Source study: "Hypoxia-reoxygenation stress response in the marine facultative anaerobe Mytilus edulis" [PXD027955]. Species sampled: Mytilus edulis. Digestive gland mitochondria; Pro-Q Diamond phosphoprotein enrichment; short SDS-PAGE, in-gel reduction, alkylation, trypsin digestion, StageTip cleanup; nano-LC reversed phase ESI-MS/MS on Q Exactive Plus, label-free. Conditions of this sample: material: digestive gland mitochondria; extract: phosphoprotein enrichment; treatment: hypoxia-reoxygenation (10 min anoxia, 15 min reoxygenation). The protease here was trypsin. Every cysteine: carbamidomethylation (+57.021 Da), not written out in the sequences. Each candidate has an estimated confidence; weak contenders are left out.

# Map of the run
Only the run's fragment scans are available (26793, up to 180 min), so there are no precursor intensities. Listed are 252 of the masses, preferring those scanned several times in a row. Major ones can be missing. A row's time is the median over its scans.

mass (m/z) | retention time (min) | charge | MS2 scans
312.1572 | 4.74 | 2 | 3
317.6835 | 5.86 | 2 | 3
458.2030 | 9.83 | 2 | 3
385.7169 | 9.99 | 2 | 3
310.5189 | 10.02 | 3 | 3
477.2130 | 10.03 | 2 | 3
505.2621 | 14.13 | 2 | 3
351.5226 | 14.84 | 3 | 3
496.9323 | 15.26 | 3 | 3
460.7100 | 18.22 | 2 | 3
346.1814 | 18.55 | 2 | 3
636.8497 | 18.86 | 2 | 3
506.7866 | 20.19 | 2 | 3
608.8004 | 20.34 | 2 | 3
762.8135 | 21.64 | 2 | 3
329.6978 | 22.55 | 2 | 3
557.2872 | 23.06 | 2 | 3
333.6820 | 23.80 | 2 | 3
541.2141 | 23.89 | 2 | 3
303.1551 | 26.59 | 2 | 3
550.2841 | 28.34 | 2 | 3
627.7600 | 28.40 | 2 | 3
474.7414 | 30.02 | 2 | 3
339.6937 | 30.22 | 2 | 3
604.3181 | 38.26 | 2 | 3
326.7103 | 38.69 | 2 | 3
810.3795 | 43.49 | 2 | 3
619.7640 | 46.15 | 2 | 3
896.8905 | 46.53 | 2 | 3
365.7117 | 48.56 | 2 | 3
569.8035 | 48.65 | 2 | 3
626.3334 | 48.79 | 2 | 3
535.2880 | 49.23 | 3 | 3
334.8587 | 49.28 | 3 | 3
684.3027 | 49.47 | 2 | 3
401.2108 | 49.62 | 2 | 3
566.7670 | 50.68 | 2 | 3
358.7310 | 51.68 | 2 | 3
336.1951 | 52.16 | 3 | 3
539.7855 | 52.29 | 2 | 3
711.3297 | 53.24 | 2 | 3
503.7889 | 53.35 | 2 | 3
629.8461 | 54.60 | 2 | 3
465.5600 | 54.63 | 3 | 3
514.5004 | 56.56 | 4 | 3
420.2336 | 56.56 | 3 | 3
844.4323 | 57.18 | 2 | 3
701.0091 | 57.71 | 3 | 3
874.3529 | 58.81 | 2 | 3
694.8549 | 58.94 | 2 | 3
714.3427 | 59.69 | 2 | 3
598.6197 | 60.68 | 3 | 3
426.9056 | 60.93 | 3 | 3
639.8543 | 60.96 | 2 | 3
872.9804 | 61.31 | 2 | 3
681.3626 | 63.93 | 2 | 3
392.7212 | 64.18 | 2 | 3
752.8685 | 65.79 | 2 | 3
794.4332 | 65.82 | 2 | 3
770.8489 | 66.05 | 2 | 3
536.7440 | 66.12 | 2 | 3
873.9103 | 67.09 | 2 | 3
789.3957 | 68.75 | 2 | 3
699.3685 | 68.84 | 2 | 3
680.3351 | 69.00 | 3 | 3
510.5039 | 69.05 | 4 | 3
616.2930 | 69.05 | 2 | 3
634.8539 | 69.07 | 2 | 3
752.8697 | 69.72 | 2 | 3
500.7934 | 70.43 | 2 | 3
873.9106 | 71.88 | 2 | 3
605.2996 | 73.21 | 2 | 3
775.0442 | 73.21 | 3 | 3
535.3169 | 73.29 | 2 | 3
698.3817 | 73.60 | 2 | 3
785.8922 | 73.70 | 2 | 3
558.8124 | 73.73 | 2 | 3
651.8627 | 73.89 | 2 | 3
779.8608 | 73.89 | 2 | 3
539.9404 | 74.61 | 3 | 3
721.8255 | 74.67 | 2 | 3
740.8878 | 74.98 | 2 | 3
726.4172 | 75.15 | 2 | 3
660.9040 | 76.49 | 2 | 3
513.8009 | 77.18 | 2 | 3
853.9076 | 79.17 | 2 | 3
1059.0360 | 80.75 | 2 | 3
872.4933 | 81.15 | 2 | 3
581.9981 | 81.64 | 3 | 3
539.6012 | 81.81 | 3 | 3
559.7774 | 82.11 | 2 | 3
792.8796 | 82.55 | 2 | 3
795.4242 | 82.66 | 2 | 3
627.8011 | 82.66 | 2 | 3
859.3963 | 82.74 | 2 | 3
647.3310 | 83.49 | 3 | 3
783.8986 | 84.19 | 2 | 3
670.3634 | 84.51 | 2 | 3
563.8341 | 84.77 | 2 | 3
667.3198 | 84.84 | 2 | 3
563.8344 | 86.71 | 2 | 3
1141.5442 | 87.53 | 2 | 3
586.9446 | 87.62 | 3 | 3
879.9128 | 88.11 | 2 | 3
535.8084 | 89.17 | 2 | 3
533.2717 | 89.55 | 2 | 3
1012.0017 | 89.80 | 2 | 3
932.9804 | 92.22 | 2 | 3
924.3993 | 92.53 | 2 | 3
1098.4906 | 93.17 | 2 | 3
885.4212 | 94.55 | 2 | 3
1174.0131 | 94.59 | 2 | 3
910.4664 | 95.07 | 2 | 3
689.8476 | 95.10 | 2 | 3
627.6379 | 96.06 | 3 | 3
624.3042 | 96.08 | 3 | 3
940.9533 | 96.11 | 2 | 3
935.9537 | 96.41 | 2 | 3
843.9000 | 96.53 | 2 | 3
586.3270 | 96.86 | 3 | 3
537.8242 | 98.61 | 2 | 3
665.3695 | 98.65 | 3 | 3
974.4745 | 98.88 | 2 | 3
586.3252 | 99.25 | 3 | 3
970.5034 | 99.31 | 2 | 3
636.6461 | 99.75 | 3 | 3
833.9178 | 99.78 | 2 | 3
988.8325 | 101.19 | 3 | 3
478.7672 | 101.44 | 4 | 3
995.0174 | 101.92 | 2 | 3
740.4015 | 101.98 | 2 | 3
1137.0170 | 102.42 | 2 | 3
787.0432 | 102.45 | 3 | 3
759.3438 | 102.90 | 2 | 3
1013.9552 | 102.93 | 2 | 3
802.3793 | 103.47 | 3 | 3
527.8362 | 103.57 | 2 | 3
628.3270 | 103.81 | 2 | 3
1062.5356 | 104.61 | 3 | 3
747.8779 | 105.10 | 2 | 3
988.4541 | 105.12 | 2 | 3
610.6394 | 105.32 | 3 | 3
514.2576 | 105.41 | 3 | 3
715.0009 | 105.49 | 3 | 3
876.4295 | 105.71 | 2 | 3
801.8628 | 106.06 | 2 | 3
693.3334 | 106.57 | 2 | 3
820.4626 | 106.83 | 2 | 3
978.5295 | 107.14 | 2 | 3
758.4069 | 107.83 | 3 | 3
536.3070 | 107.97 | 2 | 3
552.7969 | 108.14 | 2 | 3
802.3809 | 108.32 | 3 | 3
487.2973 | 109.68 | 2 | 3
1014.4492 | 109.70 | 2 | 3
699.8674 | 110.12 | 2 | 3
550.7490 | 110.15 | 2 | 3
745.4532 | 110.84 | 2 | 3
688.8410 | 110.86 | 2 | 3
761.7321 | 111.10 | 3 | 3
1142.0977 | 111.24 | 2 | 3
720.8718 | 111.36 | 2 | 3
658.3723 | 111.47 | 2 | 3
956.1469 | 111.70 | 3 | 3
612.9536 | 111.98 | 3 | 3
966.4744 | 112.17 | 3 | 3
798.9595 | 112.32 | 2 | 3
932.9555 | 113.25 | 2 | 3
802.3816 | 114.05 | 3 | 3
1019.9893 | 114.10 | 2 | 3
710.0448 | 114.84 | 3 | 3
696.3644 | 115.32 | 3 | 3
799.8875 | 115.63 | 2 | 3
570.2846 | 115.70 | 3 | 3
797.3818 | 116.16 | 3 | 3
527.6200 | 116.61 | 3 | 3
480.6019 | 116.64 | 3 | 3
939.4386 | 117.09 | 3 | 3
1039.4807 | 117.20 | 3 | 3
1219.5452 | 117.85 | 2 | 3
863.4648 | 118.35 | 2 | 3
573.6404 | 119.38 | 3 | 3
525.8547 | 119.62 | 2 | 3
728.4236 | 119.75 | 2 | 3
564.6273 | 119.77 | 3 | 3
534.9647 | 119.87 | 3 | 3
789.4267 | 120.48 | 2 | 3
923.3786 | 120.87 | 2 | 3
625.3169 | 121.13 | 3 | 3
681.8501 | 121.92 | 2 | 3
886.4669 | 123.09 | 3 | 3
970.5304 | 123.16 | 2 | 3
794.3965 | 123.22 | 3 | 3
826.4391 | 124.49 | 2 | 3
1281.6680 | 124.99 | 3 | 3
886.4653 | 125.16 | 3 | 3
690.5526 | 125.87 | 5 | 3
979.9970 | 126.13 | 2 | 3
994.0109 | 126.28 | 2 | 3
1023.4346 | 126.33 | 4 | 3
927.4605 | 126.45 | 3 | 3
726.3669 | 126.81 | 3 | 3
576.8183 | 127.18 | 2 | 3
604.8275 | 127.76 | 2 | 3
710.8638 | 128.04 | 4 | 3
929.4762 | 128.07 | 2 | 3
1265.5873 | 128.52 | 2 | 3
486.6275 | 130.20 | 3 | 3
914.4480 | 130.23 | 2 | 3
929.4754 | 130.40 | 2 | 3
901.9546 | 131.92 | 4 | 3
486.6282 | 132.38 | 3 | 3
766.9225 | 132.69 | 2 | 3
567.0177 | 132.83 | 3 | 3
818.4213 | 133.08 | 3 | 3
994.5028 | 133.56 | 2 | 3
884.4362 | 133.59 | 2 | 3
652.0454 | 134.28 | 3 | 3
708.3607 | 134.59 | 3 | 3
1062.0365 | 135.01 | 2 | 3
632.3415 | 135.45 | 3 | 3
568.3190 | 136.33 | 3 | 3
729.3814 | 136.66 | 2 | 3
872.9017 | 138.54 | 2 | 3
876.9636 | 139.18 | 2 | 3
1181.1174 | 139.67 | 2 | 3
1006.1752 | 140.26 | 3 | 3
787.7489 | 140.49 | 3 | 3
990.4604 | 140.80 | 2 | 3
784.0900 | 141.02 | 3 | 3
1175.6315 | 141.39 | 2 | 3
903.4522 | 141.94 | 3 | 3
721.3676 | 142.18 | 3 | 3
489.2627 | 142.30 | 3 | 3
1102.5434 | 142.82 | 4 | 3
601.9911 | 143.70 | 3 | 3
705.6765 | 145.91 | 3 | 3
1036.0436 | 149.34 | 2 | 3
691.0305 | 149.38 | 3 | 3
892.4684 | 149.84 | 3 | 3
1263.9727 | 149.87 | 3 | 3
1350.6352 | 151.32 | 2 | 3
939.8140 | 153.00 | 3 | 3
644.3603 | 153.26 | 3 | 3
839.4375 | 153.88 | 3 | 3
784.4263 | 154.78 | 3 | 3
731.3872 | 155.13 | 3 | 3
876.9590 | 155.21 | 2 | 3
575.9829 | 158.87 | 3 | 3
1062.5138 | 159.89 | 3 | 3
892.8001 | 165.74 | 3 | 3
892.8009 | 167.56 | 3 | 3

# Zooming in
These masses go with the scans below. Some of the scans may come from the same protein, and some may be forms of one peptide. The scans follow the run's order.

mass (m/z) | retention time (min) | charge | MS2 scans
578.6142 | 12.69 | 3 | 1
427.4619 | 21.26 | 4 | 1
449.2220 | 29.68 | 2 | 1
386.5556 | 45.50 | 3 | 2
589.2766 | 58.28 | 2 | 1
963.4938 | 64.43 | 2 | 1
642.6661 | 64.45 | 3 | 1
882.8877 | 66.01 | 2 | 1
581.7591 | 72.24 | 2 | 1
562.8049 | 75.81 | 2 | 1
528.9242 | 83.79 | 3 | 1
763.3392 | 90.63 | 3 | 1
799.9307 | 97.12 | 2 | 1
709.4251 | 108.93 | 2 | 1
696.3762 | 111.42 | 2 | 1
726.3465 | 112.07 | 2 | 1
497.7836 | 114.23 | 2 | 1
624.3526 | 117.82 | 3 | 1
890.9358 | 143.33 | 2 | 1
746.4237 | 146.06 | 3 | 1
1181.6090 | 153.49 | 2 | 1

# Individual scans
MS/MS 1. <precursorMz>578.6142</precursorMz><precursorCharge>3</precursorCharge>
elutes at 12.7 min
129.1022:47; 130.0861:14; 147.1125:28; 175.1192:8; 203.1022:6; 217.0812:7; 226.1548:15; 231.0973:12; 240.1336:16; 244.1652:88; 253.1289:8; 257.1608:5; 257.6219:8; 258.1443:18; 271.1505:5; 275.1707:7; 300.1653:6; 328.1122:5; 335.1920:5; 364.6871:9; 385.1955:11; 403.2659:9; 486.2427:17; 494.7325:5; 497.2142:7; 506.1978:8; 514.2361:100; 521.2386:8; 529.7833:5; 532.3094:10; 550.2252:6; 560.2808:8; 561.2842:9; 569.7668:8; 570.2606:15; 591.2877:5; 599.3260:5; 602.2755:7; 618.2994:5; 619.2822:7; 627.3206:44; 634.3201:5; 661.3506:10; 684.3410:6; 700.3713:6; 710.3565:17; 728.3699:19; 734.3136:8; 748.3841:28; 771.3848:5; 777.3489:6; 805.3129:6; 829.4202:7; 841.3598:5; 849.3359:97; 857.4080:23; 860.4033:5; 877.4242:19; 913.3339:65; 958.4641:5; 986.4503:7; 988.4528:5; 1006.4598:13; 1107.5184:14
Best candidate: NRNEITEESEEKQK [0.99]
Protein: SLC16A10 (MEDL_6964, A0A8S3QAX6)
Marked peaks: 129.1022 [y1-H2O], 130.0861 [y1-NH3], 147.1125 [y1], 203.1022 [int(TE-CO)], 217.0812 [int(ES)], 231.0973 [int(TE)], 257.1608 [y2-H2O], 257.6219 [b4++], 258.1443 [y2-NH3], 271.1505 [b2], 275.1707 [y2], 364.6871 [b6++], 385.1955 [b3], 403.2659 [y3], 486.2427 [a4], 494.7325 [y8-H2O++], 497.2142 [b4-NH3], 514.2361 [b4], 532.3094 [y4], 599.3260 [a5], 627.3206 [b5], 661.3506 [y5], 700.3713 [a6], 710.3565 [b6-H2O], 728.3699 [b6], 748.3841 [y6], 829.4202 [a7], 857.4080 [b7], 860.4033 [y7-NH3], 877.4242 [y7], 958.4641 [a8], 986.4503 [b8], 988.4528 [y8-H2O], 1006.4598 [y8], 1107.5184 [y9]

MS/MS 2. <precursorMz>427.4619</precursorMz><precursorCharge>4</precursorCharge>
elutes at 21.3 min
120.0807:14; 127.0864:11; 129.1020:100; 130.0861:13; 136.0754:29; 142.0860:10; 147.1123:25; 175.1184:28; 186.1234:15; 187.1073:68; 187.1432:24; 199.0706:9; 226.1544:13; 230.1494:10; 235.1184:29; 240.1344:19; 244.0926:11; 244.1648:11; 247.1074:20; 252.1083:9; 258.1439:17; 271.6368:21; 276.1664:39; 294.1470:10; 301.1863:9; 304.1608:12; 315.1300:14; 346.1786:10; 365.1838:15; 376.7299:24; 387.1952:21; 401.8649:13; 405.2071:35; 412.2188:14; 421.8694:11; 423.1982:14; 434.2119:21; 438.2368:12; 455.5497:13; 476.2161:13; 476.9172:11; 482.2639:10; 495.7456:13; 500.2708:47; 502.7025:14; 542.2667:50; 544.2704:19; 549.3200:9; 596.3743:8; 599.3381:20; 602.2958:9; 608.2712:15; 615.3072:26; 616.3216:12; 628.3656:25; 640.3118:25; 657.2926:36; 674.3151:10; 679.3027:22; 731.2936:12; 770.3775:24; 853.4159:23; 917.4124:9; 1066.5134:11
Best candidate: DVKPHNVM(+15.99)IDHETR [0.99]
Protein: non-specific serine/threonine protein kinase (MEDL_64038, A0A8S3VCH1)
Marked peaks: 175.1184 [y1], 187.1073 [a2], 271.6368 [y4++], 276.1664 [y2], 346.1786 [b6++], 387.1952 [y3-H2O], 405.2071 [y3], 423.1982 [y10+++], 455.5497 [y11+++], 542.2667 [y4], 657.2926 [y5], 770.3775 [y6], 853.4159 [y7-CH4SO], 917.4124 [y7]

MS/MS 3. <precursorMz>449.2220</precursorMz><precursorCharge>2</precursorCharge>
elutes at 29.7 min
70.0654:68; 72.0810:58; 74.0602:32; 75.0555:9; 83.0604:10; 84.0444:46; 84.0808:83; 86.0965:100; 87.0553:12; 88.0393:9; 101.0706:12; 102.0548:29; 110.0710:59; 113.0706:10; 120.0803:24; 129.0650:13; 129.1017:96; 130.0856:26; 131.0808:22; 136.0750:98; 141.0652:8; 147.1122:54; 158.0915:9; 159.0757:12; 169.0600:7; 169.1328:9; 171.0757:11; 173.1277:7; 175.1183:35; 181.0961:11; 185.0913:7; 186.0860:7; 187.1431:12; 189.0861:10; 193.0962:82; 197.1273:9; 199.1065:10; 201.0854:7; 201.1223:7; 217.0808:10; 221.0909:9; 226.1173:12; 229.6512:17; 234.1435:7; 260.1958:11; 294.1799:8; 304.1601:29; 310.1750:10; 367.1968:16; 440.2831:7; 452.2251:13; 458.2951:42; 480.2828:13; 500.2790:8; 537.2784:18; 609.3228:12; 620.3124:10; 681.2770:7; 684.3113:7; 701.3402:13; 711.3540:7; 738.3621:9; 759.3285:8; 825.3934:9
Best candidate: ASEELGYK as its M+1 isotope [0.99]
Protein: Glucose dehydrogenase [FAD, quinone] (MEDL_35657, A0A8S3SND2)
Marked peaks: 84.0444 [imm E-H2O], 84.0808 [imm K-NH3], 86.0965 [imm L/I], 102.0548 [imm E], 129.1017 [y1-H2O], 130.0856 [y1-NH3], 131.0808 [a2], 136.0750 [imm Y], 141.0652 [b2-H2O], 147.1122 [y1], 159.0757 [b2], 310.1750 [y2], 367.1968 [y3], 480.2828 [y4], 609.3228 [y5], 738.3621 [y6], 825.3934 [y7]

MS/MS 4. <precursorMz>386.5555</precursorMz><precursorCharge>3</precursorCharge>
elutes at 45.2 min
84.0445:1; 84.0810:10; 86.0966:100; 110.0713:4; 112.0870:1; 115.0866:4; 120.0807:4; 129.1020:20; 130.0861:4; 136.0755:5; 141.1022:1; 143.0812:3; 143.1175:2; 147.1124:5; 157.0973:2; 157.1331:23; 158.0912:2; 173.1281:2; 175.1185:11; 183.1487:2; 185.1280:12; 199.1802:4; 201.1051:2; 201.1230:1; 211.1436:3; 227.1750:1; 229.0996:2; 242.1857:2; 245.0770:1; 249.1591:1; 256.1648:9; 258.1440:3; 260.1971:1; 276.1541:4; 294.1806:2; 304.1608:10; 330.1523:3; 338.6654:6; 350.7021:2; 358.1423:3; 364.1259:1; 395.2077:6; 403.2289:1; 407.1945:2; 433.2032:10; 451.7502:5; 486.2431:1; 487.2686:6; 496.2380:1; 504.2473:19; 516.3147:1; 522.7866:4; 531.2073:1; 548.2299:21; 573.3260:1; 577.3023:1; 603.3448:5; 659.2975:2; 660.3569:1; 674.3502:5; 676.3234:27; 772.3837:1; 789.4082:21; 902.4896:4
Best candidate: AAILEERIDK [0.98]
Protein: TIR domain-containing protein (MEDL_1957, A0A8S3PSZ1)
Marked peaks: 84.0445 [imm E-H2O], 84.0810 [imm K-NH3], 86.0966 [imm L/I], 112.0870 [imm R-NH3], 115.0866 [a2], 129.1020 [y1-H2O], 130.0861 [y1-NH3], 143.0812 [b2], 147.1124 [y1], 256.1648 [b3], 395.2077 [y6++], 451.7502 [y7++], 772.3837 [y6-NH3], 789.4082 [y6], 902.4896 [y7]

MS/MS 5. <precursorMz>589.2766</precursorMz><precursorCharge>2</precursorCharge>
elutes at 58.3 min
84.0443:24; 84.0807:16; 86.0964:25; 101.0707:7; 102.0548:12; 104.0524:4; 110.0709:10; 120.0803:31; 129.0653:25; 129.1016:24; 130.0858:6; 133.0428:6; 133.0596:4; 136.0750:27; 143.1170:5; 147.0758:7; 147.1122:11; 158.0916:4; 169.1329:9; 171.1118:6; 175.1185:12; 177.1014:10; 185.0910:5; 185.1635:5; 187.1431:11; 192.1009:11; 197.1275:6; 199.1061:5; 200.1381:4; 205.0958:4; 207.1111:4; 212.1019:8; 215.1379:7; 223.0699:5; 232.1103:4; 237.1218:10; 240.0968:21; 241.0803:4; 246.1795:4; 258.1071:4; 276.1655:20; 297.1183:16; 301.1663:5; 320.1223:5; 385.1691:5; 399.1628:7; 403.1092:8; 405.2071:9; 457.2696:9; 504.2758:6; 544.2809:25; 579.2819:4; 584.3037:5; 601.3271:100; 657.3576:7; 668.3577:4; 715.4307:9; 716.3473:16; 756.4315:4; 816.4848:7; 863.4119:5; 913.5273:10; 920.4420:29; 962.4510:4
Best candidate: EQGFDPVETR [0.99]
Protein: S-adenosyl-L-methionine-dependent tRNA 4-demethylwyosine synthase TYW1 (MEDL_14541, A0A8S3QYB8)
Marked peaks: 84.0443 [imm E-H2O], 101.0707 [imm Q], 102.0548 [a1], 120.0803 [imm F], 158.0916 [y1-NH3], 169.1329 [int(PV-CO)], 175.1185 [y1], 177.1014 [int(GF-CO)], 197.1275 [int(PV)], 205.0958 [int(GF)], 240.0968 [b2-H2O], 241.0803 [b2-NH3], 258.1071 [b2], 276.1655 [y2], 297.1183 [b3-H2O], 301.1663 [y5++], 320.1223 [int(GFD)], 405.2071 [y3], 504.2758 [y4], 584.3037 [y5-NH3], 601.3271 [y5], 716.3473 [y6], 863.4119 [y7], 920.4420 [y8]

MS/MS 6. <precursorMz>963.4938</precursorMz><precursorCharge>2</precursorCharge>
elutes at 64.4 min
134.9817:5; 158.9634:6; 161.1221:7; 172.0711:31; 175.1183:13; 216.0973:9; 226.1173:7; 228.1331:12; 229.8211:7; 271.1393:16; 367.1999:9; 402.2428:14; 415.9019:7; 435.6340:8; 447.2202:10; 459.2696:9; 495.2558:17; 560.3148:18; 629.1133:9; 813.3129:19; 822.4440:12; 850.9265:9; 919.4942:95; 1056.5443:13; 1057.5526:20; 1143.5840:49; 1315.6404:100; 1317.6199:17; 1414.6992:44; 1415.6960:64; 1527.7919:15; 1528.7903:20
Best candidate: GNVQLVGDSHPYVTAVNR [0.99]
Protein: CYP4B1 (MEDL_1267, A0A8S3PP86)
Marked peaks: 172.0711 [b2], 175.1183 [y1], 228.1331 [int(VQ)], 271.1393 [b3], 459.2696 [y4], 495.2558 [b5-NH3], 560.3148 [y5], 822.4440 [y7], 919.4942 [y8], 1056.5443 [y9], 1143.5840 [y10], 1315.6404 [y12], 1414.6992 [y13], 1415.6960 [y13 iso1], 1527.7919 [y14], 1528.7903 [y14 iso1]

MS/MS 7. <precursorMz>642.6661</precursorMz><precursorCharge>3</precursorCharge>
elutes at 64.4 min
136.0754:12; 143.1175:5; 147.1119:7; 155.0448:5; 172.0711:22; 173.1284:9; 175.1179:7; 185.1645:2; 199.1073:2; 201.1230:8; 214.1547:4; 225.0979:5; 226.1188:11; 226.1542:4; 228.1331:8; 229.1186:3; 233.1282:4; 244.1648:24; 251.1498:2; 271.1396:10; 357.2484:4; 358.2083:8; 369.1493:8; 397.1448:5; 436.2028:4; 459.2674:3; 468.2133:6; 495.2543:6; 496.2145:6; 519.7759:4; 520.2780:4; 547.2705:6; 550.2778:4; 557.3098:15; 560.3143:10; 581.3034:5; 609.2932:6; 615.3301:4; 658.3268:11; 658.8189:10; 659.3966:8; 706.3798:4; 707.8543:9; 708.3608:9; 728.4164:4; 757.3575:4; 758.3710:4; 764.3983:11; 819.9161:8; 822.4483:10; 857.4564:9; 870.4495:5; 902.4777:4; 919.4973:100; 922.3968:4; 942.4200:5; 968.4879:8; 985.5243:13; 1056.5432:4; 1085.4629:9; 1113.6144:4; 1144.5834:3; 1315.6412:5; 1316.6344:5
The same neutral mass as scan 6, at another charge and at about the same time. Recurring here: scan 6's b3, y1, y4, y5, y7, y8, y9 and y12.
Best candidate: GNVQLVGDSHPYVTAVNR [0.99]
Protein: CYP4B1 (MEDL_1267, A0A8S3PP86)
Marked peaks: 136.0754 [imm Y], 155.0448 [b2-NH3], 172.0711 [b2], 173.1284 [int(VT-CO)], 175.1179 [y1], 201.1230 [int(VT)], 225.0979 [int(SH)], 228.1331 [int(VQ)], 271.1396 [b3], 397.1448 [int(GDSH)], 459.2674 [y4], 495.2543 [b5-NH3], 519.7759 [y9-H2O++], 520.2780 [y9-NH3++], 560.3143 [y5], 658.3268 [y12++], 707.8543 [y13++], 708.3608 [y13++ iso1], 764.3983 [y14++], 819.9161 [y15-NH3++], 822.4483 [y7], 902.4777 [y8-NH3], 919.4973 [y8], 1056.5432 [y9], 1315.6412 [y12], 1316.6344 [y12 iso1]

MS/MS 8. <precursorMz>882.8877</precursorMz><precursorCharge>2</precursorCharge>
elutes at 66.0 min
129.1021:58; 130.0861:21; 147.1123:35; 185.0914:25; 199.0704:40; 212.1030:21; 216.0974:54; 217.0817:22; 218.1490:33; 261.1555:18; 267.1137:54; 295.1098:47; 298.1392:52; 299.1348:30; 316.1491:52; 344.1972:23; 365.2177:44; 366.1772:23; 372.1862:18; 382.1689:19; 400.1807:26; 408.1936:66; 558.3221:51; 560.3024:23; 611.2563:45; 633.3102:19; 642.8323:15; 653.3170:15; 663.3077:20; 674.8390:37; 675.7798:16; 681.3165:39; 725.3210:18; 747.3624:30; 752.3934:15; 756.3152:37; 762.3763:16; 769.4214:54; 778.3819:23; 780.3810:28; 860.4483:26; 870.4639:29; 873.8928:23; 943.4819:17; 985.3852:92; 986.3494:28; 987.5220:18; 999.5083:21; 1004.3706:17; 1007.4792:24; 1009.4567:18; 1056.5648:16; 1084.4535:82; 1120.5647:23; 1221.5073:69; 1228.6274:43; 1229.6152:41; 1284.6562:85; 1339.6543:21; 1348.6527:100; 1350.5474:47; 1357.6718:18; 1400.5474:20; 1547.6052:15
Best candidate: ESVVEHVNDCCAFAK [0.99]
Protein: SLC16A10 (MEDL_6964, A0A8S3QAX6)
Marked peaks: 129.1021 [y1-H2O], 130.0861 [y1-NH3], 147.1123 [y1], 199.0704 [b2-H2O], 217.0817 [b2], 218.1490 [y2], 298.1392 [b3-H2O], 316.1491 [b3], 365.2177 [y3], 366.1772 [int(VEH)], 611.2563 [y10++], 663.3077 [b6-H2O], 675.7798 [y11++], 681.3165 [b6], 725.3210 [y12++], 752.3934 [a7], 756.3152 [y6], 762.3763 [b7-H2O], 780.3810 [b7], 985.3852 [y8], 1009.4567 [b9], 1084.4535 [y9], 1221.5073 [y10], 1350.5474 [y11], 1400.5474 [b12], 1547.6052 [b13]
Further peaks fit a co-eluting peptide: SQTTPMLM(+15.99)INTEQQK [z=2] - 216.0974 [b2], 747.3624 [y6], 860.4483 [y7], 1007.4792 [y8], 1120.5647 [y9], 1348.6527 [y11]

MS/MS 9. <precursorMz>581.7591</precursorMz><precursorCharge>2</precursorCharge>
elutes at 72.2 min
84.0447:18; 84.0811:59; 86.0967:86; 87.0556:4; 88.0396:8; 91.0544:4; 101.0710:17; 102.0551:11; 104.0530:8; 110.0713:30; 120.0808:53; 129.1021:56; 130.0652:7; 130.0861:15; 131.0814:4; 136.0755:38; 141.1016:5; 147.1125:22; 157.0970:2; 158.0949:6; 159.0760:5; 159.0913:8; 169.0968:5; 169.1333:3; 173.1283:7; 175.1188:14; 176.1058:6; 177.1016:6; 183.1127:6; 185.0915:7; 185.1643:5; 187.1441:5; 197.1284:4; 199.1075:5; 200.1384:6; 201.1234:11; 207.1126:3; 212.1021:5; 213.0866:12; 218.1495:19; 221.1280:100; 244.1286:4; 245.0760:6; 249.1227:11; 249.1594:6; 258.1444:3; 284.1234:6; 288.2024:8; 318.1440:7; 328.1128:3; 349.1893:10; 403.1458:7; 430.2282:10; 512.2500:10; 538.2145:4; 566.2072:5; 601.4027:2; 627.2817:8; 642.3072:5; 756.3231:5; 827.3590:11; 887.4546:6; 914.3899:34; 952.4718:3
Best candidate: TFSAEDYMAK [0.99]
Protein: S-adenosyl-L-methionine-dependent tRNA 4-demethylwyosine synthase TYW1 (MEDL_14541, A0A8S3QYB8)
Marked peaks: 84.0447 [imm E-H2O], 84.0811 [imm K-NH3], 88.0396 [imm D], 102.0551 [imm E], 104.0530 [imm M], 120.0808 [imm F], 129.1021 [y1-H2O], 130.0861 [y1-NH3], 131.0814 [int(SA-CO)], 136.0755 [imm Y], 147.1125 [y1], 159.0760 [int(SA)], 200.1384 [y2-H2O], 201.1234 [y2-NH3], 218.1495 [y2], 221.1280 [a2], 245.0760 [int(ED)], 249.1227 [b2], 318.1440 [b3-H2O], 349.1893 [y3], 403.1458 [int(SAED)], 512.2500 [y4], 627.2817 [y5], 756.3231 [y6], 827.3590 [y7], 914.3899 [y8]

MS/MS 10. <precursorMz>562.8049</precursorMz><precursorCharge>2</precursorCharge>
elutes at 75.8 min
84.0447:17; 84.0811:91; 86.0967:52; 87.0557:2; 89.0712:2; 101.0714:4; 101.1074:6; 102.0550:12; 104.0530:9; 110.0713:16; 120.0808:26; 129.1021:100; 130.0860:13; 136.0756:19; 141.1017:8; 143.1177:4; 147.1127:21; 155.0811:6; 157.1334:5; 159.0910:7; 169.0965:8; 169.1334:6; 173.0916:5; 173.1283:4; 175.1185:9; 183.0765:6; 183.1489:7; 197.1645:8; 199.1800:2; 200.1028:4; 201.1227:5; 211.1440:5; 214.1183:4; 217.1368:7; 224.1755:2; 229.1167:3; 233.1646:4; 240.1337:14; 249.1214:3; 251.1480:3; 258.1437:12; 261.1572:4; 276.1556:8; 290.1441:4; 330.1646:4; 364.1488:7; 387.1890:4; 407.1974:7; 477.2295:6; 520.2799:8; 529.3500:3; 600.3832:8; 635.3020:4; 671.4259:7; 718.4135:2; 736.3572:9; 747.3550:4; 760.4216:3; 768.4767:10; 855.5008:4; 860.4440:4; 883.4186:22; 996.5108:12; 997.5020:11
Best candidate: KLFTDLMEK [0.99]
Protein: non-specific serine/threonine protein kinase (MEDL_5846, A0A8S3Q2D1)
Marked peaks: 84.0447 [imm E-H2O], 84.0811 [imm K-NH3], 86.0967 [imm L/I], 101.1074 [a1], 102.0550 [imm E], 104.0530 [imm M], 120.0808 [imm F], 129.1021 [y1-H2O], 130.0860 [y1-NH3], 147.1127 [y1], 224.1755 [b2-H2O], 258.1437 [y2-H2O], 276.1556 [y2], 330.1646 [int(TDL)], 364.1488 [int(FTD)], 407.1974 [y3], 520.2799 [y4], 635.3020 [y5], 718.4135 [b6], 736.3572 [y6], 883.4186 [y7], 996.5108 [y8]

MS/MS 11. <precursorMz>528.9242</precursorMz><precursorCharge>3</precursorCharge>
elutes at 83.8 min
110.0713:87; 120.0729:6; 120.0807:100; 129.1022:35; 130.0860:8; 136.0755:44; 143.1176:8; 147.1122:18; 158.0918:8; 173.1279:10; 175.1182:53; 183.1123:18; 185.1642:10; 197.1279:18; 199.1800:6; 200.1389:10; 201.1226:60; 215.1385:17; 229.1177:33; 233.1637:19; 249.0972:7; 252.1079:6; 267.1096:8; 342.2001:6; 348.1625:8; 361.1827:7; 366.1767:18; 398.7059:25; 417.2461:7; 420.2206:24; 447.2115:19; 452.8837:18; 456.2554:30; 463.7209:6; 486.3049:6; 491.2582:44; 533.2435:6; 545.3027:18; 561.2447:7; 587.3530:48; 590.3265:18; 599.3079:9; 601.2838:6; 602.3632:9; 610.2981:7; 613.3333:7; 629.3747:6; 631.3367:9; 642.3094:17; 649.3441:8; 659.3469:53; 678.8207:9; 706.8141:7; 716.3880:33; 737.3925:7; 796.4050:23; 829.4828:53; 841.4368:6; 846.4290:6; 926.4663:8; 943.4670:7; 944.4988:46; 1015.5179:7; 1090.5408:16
Best candidate: DLHEFFHNQLER [0.99]
Protein: Vacuolar protein sorting-associated protein 11 homolog (MEDL_43525, A0A8S3THX0)
Marked peaks: 110.0713 [imm H], 120.0807 [imm F], 158.0918 [y1-NH3], 175.1182 [y1], 201.1226 [a2], 229.1177 [b2], 249.0972 [int(HE-H2O)], 252.1079 [int(HN)], 267.1096 [int(HE)], 348.1625 [b3-H2O], 366.1767 [b3], 398.7059 [y6++], 417.2461 [y3], 452.8837 [y10+++], 545.3027 [y4], 561.2447 [int(HEFF)], 601.2838 [y9-H2O++], 610.2981 [y9++], 659.3469 [y5], 678.8207 [y10++], 796.4050 [y6], 943.4670 [y7], 1090.5408 [y8]

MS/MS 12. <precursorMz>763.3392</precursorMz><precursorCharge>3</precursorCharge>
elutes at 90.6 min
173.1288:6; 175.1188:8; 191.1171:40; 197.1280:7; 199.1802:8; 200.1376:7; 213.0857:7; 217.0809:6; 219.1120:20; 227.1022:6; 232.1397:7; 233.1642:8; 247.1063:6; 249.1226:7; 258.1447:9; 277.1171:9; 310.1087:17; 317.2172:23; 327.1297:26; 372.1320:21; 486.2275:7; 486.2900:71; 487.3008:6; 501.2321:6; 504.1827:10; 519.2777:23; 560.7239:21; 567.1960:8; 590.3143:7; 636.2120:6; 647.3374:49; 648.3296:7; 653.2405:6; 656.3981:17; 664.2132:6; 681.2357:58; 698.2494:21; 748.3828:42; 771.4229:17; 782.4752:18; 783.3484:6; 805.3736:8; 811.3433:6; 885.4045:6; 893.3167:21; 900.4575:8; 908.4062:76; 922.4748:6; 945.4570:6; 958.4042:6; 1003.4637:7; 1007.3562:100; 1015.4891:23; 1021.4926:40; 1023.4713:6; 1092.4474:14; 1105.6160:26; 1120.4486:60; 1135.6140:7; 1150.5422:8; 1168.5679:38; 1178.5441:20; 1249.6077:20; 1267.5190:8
Best candidate: DGHPCNPDNIFLCTGASDGIK [0.99]
Protein: alanine transaminase (MEDL_40792, A0A8S3T1M6)
Marked peaks: 213.0857 [int(PD)], 310.1087 [b3], 317.2172 [y3], 327.1297 [int(NPD)], 372.1320 [int(PCN)], 504.1827 [b9++], 519.2777 [y5], 560.7239 [b10++], 567.1960 [b5], 590.3143 [y6], 647.3374 [y7], 653.2405 [a6], 664.2132 [b6-NH3], 681.2357 [b6], 698.2494 [int(PCNPDN)], 748.3828 [y8], 893.3167 [b8], 908.4062 [y9], 1007.3562 [b9], 1021.4926 [y10], 1092.4474 [a10], 1120.4486 [b10], 1150.5422 [y11-H2O], 1168.5679 [y11], 1267.5190 [b11]

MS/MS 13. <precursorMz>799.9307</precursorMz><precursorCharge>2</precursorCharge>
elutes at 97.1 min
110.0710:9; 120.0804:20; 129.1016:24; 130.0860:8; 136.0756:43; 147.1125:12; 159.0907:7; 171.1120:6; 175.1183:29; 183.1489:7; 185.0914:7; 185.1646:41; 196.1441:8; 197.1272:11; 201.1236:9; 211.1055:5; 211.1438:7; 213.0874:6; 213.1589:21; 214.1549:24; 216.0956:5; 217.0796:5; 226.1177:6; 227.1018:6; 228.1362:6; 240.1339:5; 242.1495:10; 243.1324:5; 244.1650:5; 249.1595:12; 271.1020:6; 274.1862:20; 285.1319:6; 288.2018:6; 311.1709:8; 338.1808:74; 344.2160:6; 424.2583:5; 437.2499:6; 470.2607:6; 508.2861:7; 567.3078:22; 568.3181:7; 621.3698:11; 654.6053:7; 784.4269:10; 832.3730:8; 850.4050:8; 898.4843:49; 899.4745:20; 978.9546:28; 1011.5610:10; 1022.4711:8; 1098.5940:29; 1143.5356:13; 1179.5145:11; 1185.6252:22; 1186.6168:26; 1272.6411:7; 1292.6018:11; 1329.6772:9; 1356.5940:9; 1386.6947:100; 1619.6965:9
Best candidate: VLGGSSSINYLAYVR [0.99]
Protein: a variant or close relative of Glucose dehydrogenase [FAD, quinone] (MEDL_35657, A0A8S3SND2)
Marked peaks: 136.0756 [imm Y], 171.1120 [int(LG)], 175.1183 [y1], 185.1646 [a2], 201.1236 [int(SI)], 213.1589 [b2], 274.1862 [y2], 437.2499 [y3], 508.2861 [y4], 621.3698 [y5], 784.4269 [y6], 898.4843 [y7], 1011.5610 [y8], 1098.5940 [y9], 1185.6252 [y10], 1272.6411 [y11], 1329.6772 [y12], 1386.6947 [y13]

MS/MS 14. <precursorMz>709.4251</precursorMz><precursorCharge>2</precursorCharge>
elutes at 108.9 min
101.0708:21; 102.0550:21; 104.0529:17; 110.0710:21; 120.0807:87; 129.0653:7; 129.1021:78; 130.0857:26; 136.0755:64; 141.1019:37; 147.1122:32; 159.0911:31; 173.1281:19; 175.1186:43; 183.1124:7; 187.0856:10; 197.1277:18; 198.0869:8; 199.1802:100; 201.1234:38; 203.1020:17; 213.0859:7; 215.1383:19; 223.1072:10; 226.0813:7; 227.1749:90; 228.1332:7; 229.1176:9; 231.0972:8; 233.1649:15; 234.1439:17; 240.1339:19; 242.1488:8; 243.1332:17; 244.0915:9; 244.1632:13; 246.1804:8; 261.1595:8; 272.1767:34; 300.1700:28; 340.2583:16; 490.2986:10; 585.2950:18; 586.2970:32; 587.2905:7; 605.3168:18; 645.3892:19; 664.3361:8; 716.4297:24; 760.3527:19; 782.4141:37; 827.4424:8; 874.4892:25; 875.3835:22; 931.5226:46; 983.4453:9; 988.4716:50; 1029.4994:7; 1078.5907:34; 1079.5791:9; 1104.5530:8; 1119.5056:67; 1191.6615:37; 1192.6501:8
Best candidate: IILFSQAANIISK [0.99]
Protein: von Willebrand factor A domain-containing protein 5A (MEDL_64089, A0A8S3VFU5)
Marked peaks: 101.0708 [imm Q], 120.0807 [imm F], 129.1021 [y1-H2O], 130.0857 [y1-NH3], 147.1122 [y1], 199.1802 [a2], 227.1749 [b2], 234.1439 [y2], 340.2583 [b3], 645.3892 [y6], 716.4297 [y7], 931.5226 [y9], 1078.5907 [y10], 1191.6615 [y11]
Further peaks fit a co-eluting peptide: IWMLDNENLDR [z=2] - 175.1186 [y1], 300.1700 [b2], 760.3527 [y6], 875.3835 [y7], 988.4716 [y8], 1119.5056 [y9]

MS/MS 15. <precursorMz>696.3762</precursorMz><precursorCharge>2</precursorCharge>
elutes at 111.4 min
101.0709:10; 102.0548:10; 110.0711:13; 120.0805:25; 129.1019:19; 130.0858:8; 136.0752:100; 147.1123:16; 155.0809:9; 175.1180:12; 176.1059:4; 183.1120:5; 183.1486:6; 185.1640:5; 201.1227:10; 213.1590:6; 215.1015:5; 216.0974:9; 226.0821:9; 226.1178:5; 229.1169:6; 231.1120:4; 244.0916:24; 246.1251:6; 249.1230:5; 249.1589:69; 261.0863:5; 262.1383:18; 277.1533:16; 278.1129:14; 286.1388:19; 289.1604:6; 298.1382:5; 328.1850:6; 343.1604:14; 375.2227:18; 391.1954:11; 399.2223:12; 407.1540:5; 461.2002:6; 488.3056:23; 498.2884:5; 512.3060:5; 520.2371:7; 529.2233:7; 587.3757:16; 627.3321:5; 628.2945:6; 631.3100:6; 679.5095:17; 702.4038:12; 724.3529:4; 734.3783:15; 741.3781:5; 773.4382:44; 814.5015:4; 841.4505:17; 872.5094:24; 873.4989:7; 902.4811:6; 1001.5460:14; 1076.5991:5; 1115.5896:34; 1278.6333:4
Best candidate: LYNEVADVLLDK [0.99]
Protein: CYP4B1 (MEDL_1267, A0A8S3PP86)
Marked peaks: 102.0548 [imm E], 129.1019 [y1-H2O], 130.0858 [y1-NH3], 136.0752 [imm Y], 147.1123 [y1], 185.1640 [int(VL-CO)], 201.1227 [int(EV-CO)], 213.1590 [int(VL)], 215.1015 [int(DV)], 216.0974 [int(NE-CO)], 226.0821 [int(NE-H2O)], 229.1169 [int(EV)], 244.0916 [int(NE)], 249.1589 [a2], 262.1383 [y2], 277.1533 [b2], 278.1129 [int(YN)], 286.1388 [int(VAD)], 328.1850 [int(DVL)], 343.1604 [int(NEV)], 375.2227 [y3], 391.1954 [b3], 399.2223 [int(ADVL)], 407.1540 [int(YNE)], 488.3056 [y4], 520.2371 [b4], 587.3757 [y5], 631.3100 [y11-NH3++], 702.4038 [y6], 773.4382 [y7], 872.5094 [y8], 1001.5460 [y9], 1115.5896 [y10]

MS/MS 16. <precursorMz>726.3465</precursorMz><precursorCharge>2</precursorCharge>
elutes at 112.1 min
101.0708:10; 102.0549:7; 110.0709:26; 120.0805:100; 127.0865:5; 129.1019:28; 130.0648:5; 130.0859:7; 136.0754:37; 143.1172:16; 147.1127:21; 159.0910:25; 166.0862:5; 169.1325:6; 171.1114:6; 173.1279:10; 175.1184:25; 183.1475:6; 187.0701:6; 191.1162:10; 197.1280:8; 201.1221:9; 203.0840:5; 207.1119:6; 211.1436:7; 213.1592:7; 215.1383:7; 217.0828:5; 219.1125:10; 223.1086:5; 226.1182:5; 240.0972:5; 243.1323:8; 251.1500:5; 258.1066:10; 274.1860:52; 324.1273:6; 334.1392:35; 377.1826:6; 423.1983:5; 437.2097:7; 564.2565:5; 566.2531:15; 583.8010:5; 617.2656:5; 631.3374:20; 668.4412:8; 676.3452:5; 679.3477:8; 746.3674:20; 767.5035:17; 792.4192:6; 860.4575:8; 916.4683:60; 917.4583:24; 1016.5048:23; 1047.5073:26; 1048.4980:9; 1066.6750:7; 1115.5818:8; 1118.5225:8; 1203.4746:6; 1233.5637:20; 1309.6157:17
Best candidate: FADAMGLDLEDVR [0.99]
Protein: PPP1R3 (MEDL_40199, A0A8S3TDC3)
Marked peaks: 102.0549 [imm E], 120.0805 [imm F], 143.1172 [int(GL-CO)], 171.1114 [int(GL)], 175.1184 [y1], 187.0701 [int(AD)], 191.1162 [a2], 203.0840 [int(AM)], 215.1383 [int(LE-CO)], 219.1125 [b2], 243.1323 [int(LE)], 258.1066 [int(ADA)], 274.1860 [y2], 334.1392 [b3], 631.3374 [y5], 746.3674 [y6], 916.4683 [y8], 1047.5073 [y9], 1233.5637 [y11]

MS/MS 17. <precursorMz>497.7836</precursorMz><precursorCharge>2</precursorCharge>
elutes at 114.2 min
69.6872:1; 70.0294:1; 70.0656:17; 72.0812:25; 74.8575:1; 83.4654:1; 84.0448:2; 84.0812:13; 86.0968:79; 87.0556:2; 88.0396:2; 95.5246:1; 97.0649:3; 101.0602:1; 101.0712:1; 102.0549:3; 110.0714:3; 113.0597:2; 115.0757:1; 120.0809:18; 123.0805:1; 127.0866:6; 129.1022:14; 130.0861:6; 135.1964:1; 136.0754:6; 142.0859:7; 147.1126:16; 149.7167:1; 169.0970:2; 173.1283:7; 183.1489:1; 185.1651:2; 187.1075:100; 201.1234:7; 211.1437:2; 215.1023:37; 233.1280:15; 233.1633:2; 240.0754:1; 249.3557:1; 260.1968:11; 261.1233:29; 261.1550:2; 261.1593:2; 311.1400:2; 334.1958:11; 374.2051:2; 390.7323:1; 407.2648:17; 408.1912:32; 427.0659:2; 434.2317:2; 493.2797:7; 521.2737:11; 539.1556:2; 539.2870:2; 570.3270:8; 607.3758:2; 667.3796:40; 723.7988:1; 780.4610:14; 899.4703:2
Best candidate: DVLPYFLK [0.65]; or DVLPYFIK [0.30]
These differ only by I and L, which have the same mass.
Protein: Glucose dehydrogenase [FAD, quinone] (MEDL_35657, A0A8S3SND2)
Marked peaks for the leading candidate: 70.0656 [imm P], 72.0812 [imm V], 84.0812 [imm K-NH3], 86.0968 [imm L/I], 88.0396 [a1], 120.0809 [imm F], 129.1022 [y1-H2O], 130.0861 [y1-NH3], 136.0754 [imm Y], 147.1126 [y1], 183.1489 [int(LP-CO)], 187.1075 [a2], 211.1437 [int(LP)], 215.1023 [b2], 233.1280 [int(PY-CO)], 233.1633 [int(FL-CO)], 260.1968 [y2], 261.1233 [int(PY)], 261.1593 [int(FL)], 311.1400 [int(YF)], 334.1958 [y5++], 374.2051 [int(LPY)], 390.7323 [y6++], 407.2648 [y3], 408.1912 [int(PYF)], 521.2737 [int(LPYF)], 570.3270 [y4], 667.3796 [y5], 780.4610 [y6]

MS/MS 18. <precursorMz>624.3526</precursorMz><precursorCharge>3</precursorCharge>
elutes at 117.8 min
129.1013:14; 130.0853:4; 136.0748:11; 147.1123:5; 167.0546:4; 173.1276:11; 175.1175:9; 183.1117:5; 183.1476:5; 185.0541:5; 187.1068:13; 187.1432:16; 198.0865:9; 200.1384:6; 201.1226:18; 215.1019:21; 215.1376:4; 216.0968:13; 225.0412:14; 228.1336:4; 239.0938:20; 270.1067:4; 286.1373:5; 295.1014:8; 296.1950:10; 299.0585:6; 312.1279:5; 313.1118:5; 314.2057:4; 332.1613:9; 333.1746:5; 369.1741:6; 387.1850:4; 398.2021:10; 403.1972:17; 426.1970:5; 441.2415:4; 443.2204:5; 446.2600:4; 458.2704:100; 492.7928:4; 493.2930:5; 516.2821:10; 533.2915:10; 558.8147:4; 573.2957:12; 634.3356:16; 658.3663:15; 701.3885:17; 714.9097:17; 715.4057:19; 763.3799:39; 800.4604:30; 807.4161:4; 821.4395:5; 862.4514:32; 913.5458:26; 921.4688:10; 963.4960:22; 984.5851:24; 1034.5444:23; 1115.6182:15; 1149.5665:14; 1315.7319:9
Best candidate: GGTNIISLMAIVKDPVSR [0.99]
Protein: non-specific serine/threonine protein kinase (MEDL_64038, A0A8S3VCH1)
Marked peaks: 173.1276 [int(IS-CO)], 175.1175 [y1], 183.1117 [int(IS-H2O)], 187.1068 [int(VS)], 198.0865 [b3-H2O], 200.1384 [int(NI-CO)], 201.1226 [int(IS)], 216.0968 [b3], 228.1336 [int(NI)], 296.1950 [int(IIS-H2O)], 312.1279 [b4-H2O], 313.1118 [b4-NH3], 314.2057 [int(IIS)], 332.1613 [int(SLM)], 403.1972 [int(SLMA)], 426.1970 [b5-NH3], 441.2415 [y4-NH3], 443.2204 [b5], 458.2704 [y4], 492.7928 [y9++], 493.2930 [y9++ iso1], 573.2957 [y5], 658.3663 [y12++], 701.3885 [y6], 714.9097 [y13++], 715.4057 [y13++ iso1], 800.4604 [y7], 913.5458 [y8], 984.5851 [y9], 1115.6182 [y10], 1315.7319 [y12]
Further peaks fit a co-eluting peptide: VDATVETSLGEK [z=2] - 147.1123 [y1], 215.1019 [b2], 286.1373 [b3], 333.1746 [y3], 387.1850 [b4], 446.2600 [y4], 533.2915 [y5], 634.3356 [y6], 763.3799 [y7], 862.4514 [y8], 963.4960 [y9]

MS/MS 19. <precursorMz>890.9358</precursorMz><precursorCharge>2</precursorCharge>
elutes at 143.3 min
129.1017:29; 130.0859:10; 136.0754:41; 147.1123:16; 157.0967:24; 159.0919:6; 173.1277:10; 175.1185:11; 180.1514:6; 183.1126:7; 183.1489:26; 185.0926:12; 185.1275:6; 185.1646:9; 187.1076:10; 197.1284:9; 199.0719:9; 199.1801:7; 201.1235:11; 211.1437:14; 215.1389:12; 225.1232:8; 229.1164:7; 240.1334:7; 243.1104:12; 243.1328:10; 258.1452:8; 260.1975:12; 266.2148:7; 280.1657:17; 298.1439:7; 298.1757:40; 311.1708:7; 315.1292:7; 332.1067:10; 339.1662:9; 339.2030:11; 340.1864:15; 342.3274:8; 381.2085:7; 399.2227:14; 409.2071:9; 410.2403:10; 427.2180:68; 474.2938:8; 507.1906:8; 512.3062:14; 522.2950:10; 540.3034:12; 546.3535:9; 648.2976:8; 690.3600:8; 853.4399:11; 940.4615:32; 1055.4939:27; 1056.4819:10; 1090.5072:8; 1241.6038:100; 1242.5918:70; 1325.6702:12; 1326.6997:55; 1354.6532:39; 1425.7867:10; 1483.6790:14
Best candidate: SPLEIWDSYTDDVLK [0.99]
Protein: Uncharacterized protein (MEDL_56418, A0A8S3UPV9)
Marked peaks: 129.1017 [y1-H2O], 130.0859 [y1-NH3], 136.0754 [imm Y], 147.1123 [y1], 157.0967 [a2], 159.0919 [imm W], 185.0926 [b2], 260.1975 [y2], 280.1657 [b3-H2O], 298.1757 [b3], 332.1067 [int(TDD)], 340.1864 [int(PLE)], 399.2227 [a4], 409.2071 [b4-H2O], 427.2180 [b4], 474.2938 [y4], 512.3062 [a5], 522.2950 [b5-H2O], 540.3034 [b5], 690.3600 [y6], 853.4399 [y7], 940.4615 [y8], 1055.4939 [y9], 1354.6532 [y11], 1483.6790 [y12]

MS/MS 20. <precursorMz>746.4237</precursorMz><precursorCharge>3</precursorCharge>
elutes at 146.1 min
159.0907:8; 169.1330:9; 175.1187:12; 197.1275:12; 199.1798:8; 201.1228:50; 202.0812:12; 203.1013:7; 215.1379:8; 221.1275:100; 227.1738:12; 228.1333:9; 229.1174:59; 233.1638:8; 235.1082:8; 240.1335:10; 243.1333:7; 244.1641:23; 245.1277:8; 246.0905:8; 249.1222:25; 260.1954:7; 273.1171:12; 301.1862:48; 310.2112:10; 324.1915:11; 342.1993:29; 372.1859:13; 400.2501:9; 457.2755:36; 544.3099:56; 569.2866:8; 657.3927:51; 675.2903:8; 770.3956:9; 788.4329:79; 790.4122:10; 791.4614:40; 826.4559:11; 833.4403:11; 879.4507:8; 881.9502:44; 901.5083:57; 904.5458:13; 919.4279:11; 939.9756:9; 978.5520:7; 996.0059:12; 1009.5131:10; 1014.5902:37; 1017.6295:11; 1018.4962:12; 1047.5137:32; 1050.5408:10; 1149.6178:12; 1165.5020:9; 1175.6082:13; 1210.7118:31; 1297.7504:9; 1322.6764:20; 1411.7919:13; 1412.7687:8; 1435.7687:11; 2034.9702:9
Best candidate: EVILSGGAVNSPVLLMLSGVGPK [0.99]
Protein: Glucose dehydrogenase [FAD, quinone] (MEDL_35657, A0A8S3SND2)
Marked peaks: 169.1330 [int(PV-CO)], 197.1275 [int(PV)], 199.1798 [int(IL-CO)], 201.1228 [a2], 202.0812 [int(NS)], 227.1738 [int(IL)], 228.1333 [int(GAV)], 229.1174 [b2], 244.1641 [y2], 273.1171 [int(SGGA)], 301.1862 [y3], 310.2112 [int(PVL)], 324.1915 [b3-H2O], 342.1993 [b3], 372.1859 [int(AVNS)], 400.2501 [y4], 457.2755 [y5], 544.3099 [y6], 657.3927 [y7], 788.4329 [y8], 791.4614 [y16++], 826.4559 [b9], 901.5083 [y9], 1009.5131 [b11-H2O], 1014.5902 [y10], 1210.7118 [y12], 1297.7504 [y13], 1411.7919 [y14]

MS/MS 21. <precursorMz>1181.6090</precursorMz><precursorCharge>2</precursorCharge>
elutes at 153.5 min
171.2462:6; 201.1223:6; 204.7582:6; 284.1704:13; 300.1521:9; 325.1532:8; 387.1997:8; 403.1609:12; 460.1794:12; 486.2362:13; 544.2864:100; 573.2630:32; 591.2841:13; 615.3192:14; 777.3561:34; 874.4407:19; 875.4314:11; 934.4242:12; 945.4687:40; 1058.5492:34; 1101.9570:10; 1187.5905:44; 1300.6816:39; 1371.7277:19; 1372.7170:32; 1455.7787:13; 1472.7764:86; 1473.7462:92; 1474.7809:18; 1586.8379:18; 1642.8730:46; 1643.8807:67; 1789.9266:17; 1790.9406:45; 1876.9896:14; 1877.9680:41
Best candidate: ADIWSFGITAIELATGTAPYHK [0.99]
Protein: non-specific serine/threonine protein kinase (MEDL_63647, A0A8S3V6C4)
Marked peaks: 284.1704 [y2], 300.1521 [b3], 387.1997 [int(IWS)], 486.2362 [b4], 544.2864 [y4], 573.2630 [b5], 615.3192 [y5], 777.3561 [b7], 874.4407 [y8], 945.4687 [y9], 1058.5492 [y10], 1187.5905 [y11], 1300.6816 [y12], 1371.7277 [y13], 1472.7764 [y14], 1642.8730 [y16], 1643.8807 [y16 iso1], 1789.9266 [y17], 1876.9896 [y18]

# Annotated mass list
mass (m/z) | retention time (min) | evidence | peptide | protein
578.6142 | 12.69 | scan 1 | NRNEITEESEEKQK | SLC16A10 (A0A8S3QAX6)
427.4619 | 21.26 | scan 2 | DVKPHNVM(+15.99)IDHETR | non-specific serine/threonine protein kinase (A0A8S3VCH1)
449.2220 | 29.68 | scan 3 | ASEELGYK as its M+1 isotope | Glucose dehydrogenase [FAD, quinone] (A0A8S3SND2)
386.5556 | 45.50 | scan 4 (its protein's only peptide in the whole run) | AAILEERIDK | TIR domain-containing protein (A0A8S3PSZ1) (rests on one peptide)
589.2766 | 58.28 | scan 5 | EQGFDPVETR | S-adenosyl-L-methionine-dependent tRNA 4-demethylwyosine synthase TYW1 (A0A8S3QYB8)
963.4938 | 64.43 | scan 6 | GNVQLVGDSHPYVTAVNR | CYP4B1 (A0A8S3PP86)
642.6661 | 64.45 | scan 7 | GNVQLVGDSHPYVTAVNR | CYP4B1 (A0A8S3PP86)
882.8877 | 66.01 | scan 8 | ESVVEHVNDCCAFAK | SLC16A10 (A0A8S3QAX6)
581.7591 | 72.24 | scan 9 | TFSAEDYMAK | S-adenosyl-L-methionine-dependent tRNA 4-demethylwyosine synthase TYW1 (A0A8S3QYB8)
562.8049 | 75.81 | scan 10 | KLFTDLMEK | non-specific serine/threonine protein kinase (A0A8S3Q2D1)
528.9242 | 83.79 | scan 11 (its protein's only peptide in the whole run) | DLHEFFHNQLER | Vacuolar protein sorting-associated protein 11 homolog (A0A8S3THX0) (rests on one peptide)
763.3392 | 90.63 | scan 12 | DGHPCNPDNIFLCTGASDGIK | alanine transaminase (A0A8S3T1M6)
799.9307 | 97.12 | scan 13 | VLGGSSSINYLAYVR | a variant or close relative of Glucose dehydrogenase [FAD, quinone] (A0A8S3SND2)
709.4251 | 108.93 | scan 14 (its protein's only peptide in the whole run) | IILFSQAANIISK | von Willebrand factor A domain-containing protein 5A (A0A8S3VFU5) (rests on one peptide)
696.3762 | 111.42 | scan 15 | LYNEVADVLLDK | CYP4B1 (A0A8S3PP86)
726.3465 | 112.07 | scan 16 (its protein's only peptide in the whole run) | FADAMGLDLEDVR | PPP1R3 (A0A8S3TDC3) (rests on one peptide)
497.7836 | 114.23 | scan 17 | DVLPYFLK (I or L uncertain) | Glucose dehydrogenase [FAD, quinone] (A0A8S3SND2)
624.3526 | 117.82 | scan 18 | GGTNIISLMAIVKDPVSR | non-specific serine/threonine protein kinase (A0A8S3VCH1)
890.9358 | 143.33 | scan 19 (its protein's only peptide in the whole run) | SPLEIWDSYTDDVLK | Uncharacterized protein (A0A8S3UPV9) (rests on one peptide)
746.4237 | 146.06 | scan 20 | EVILSGGAVNSPVLLMLSGVGPK | Glucose dehydrogenase [FAD, quinone] (A0A8S3SND2)
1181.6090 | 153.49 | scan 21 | ADIWSFGITAIELATGTAPYHK | non-specific serine/threonine protein kinase (A0A8S3V6C4)

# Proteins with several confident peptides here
- Scans 1 and 8: 2 peptides of SLC16A10 (MEDL_6964, A0A8S3QAX6). These scans cover residues 241-255 and 641-654 of its 684 residues.
- Scans 2 and 18: 2 peptides of non-specific serine/threonine protein kinase (MEDL_64038, A0A8S3VCH1). These scans cover residues 88-105 and 154-167 of its 388 residues.
- Scans 3, 13, 17 and 20: 4 peptides of Glucose dehydrogenase [FAD, quinone] (MEDL_35657, A0A8S3SND2) or of its close relatives.
- Scans 5 and 9: 2 peptides of S-adenosyl-L-methionine-dependent tRNA 4-demethylwyosine synthase TYW1 (MEDL_14541, A0A8S3QYB8). These scans cover residues 681-690 and 701-710 of its 722 residues.
- Scans 6, 7 and 15: 2 peptides of CYP4B1 (MEDL_1267, A0A8S3PP86). These scans cover residues 155-166 and 200-217 of its 490 residues.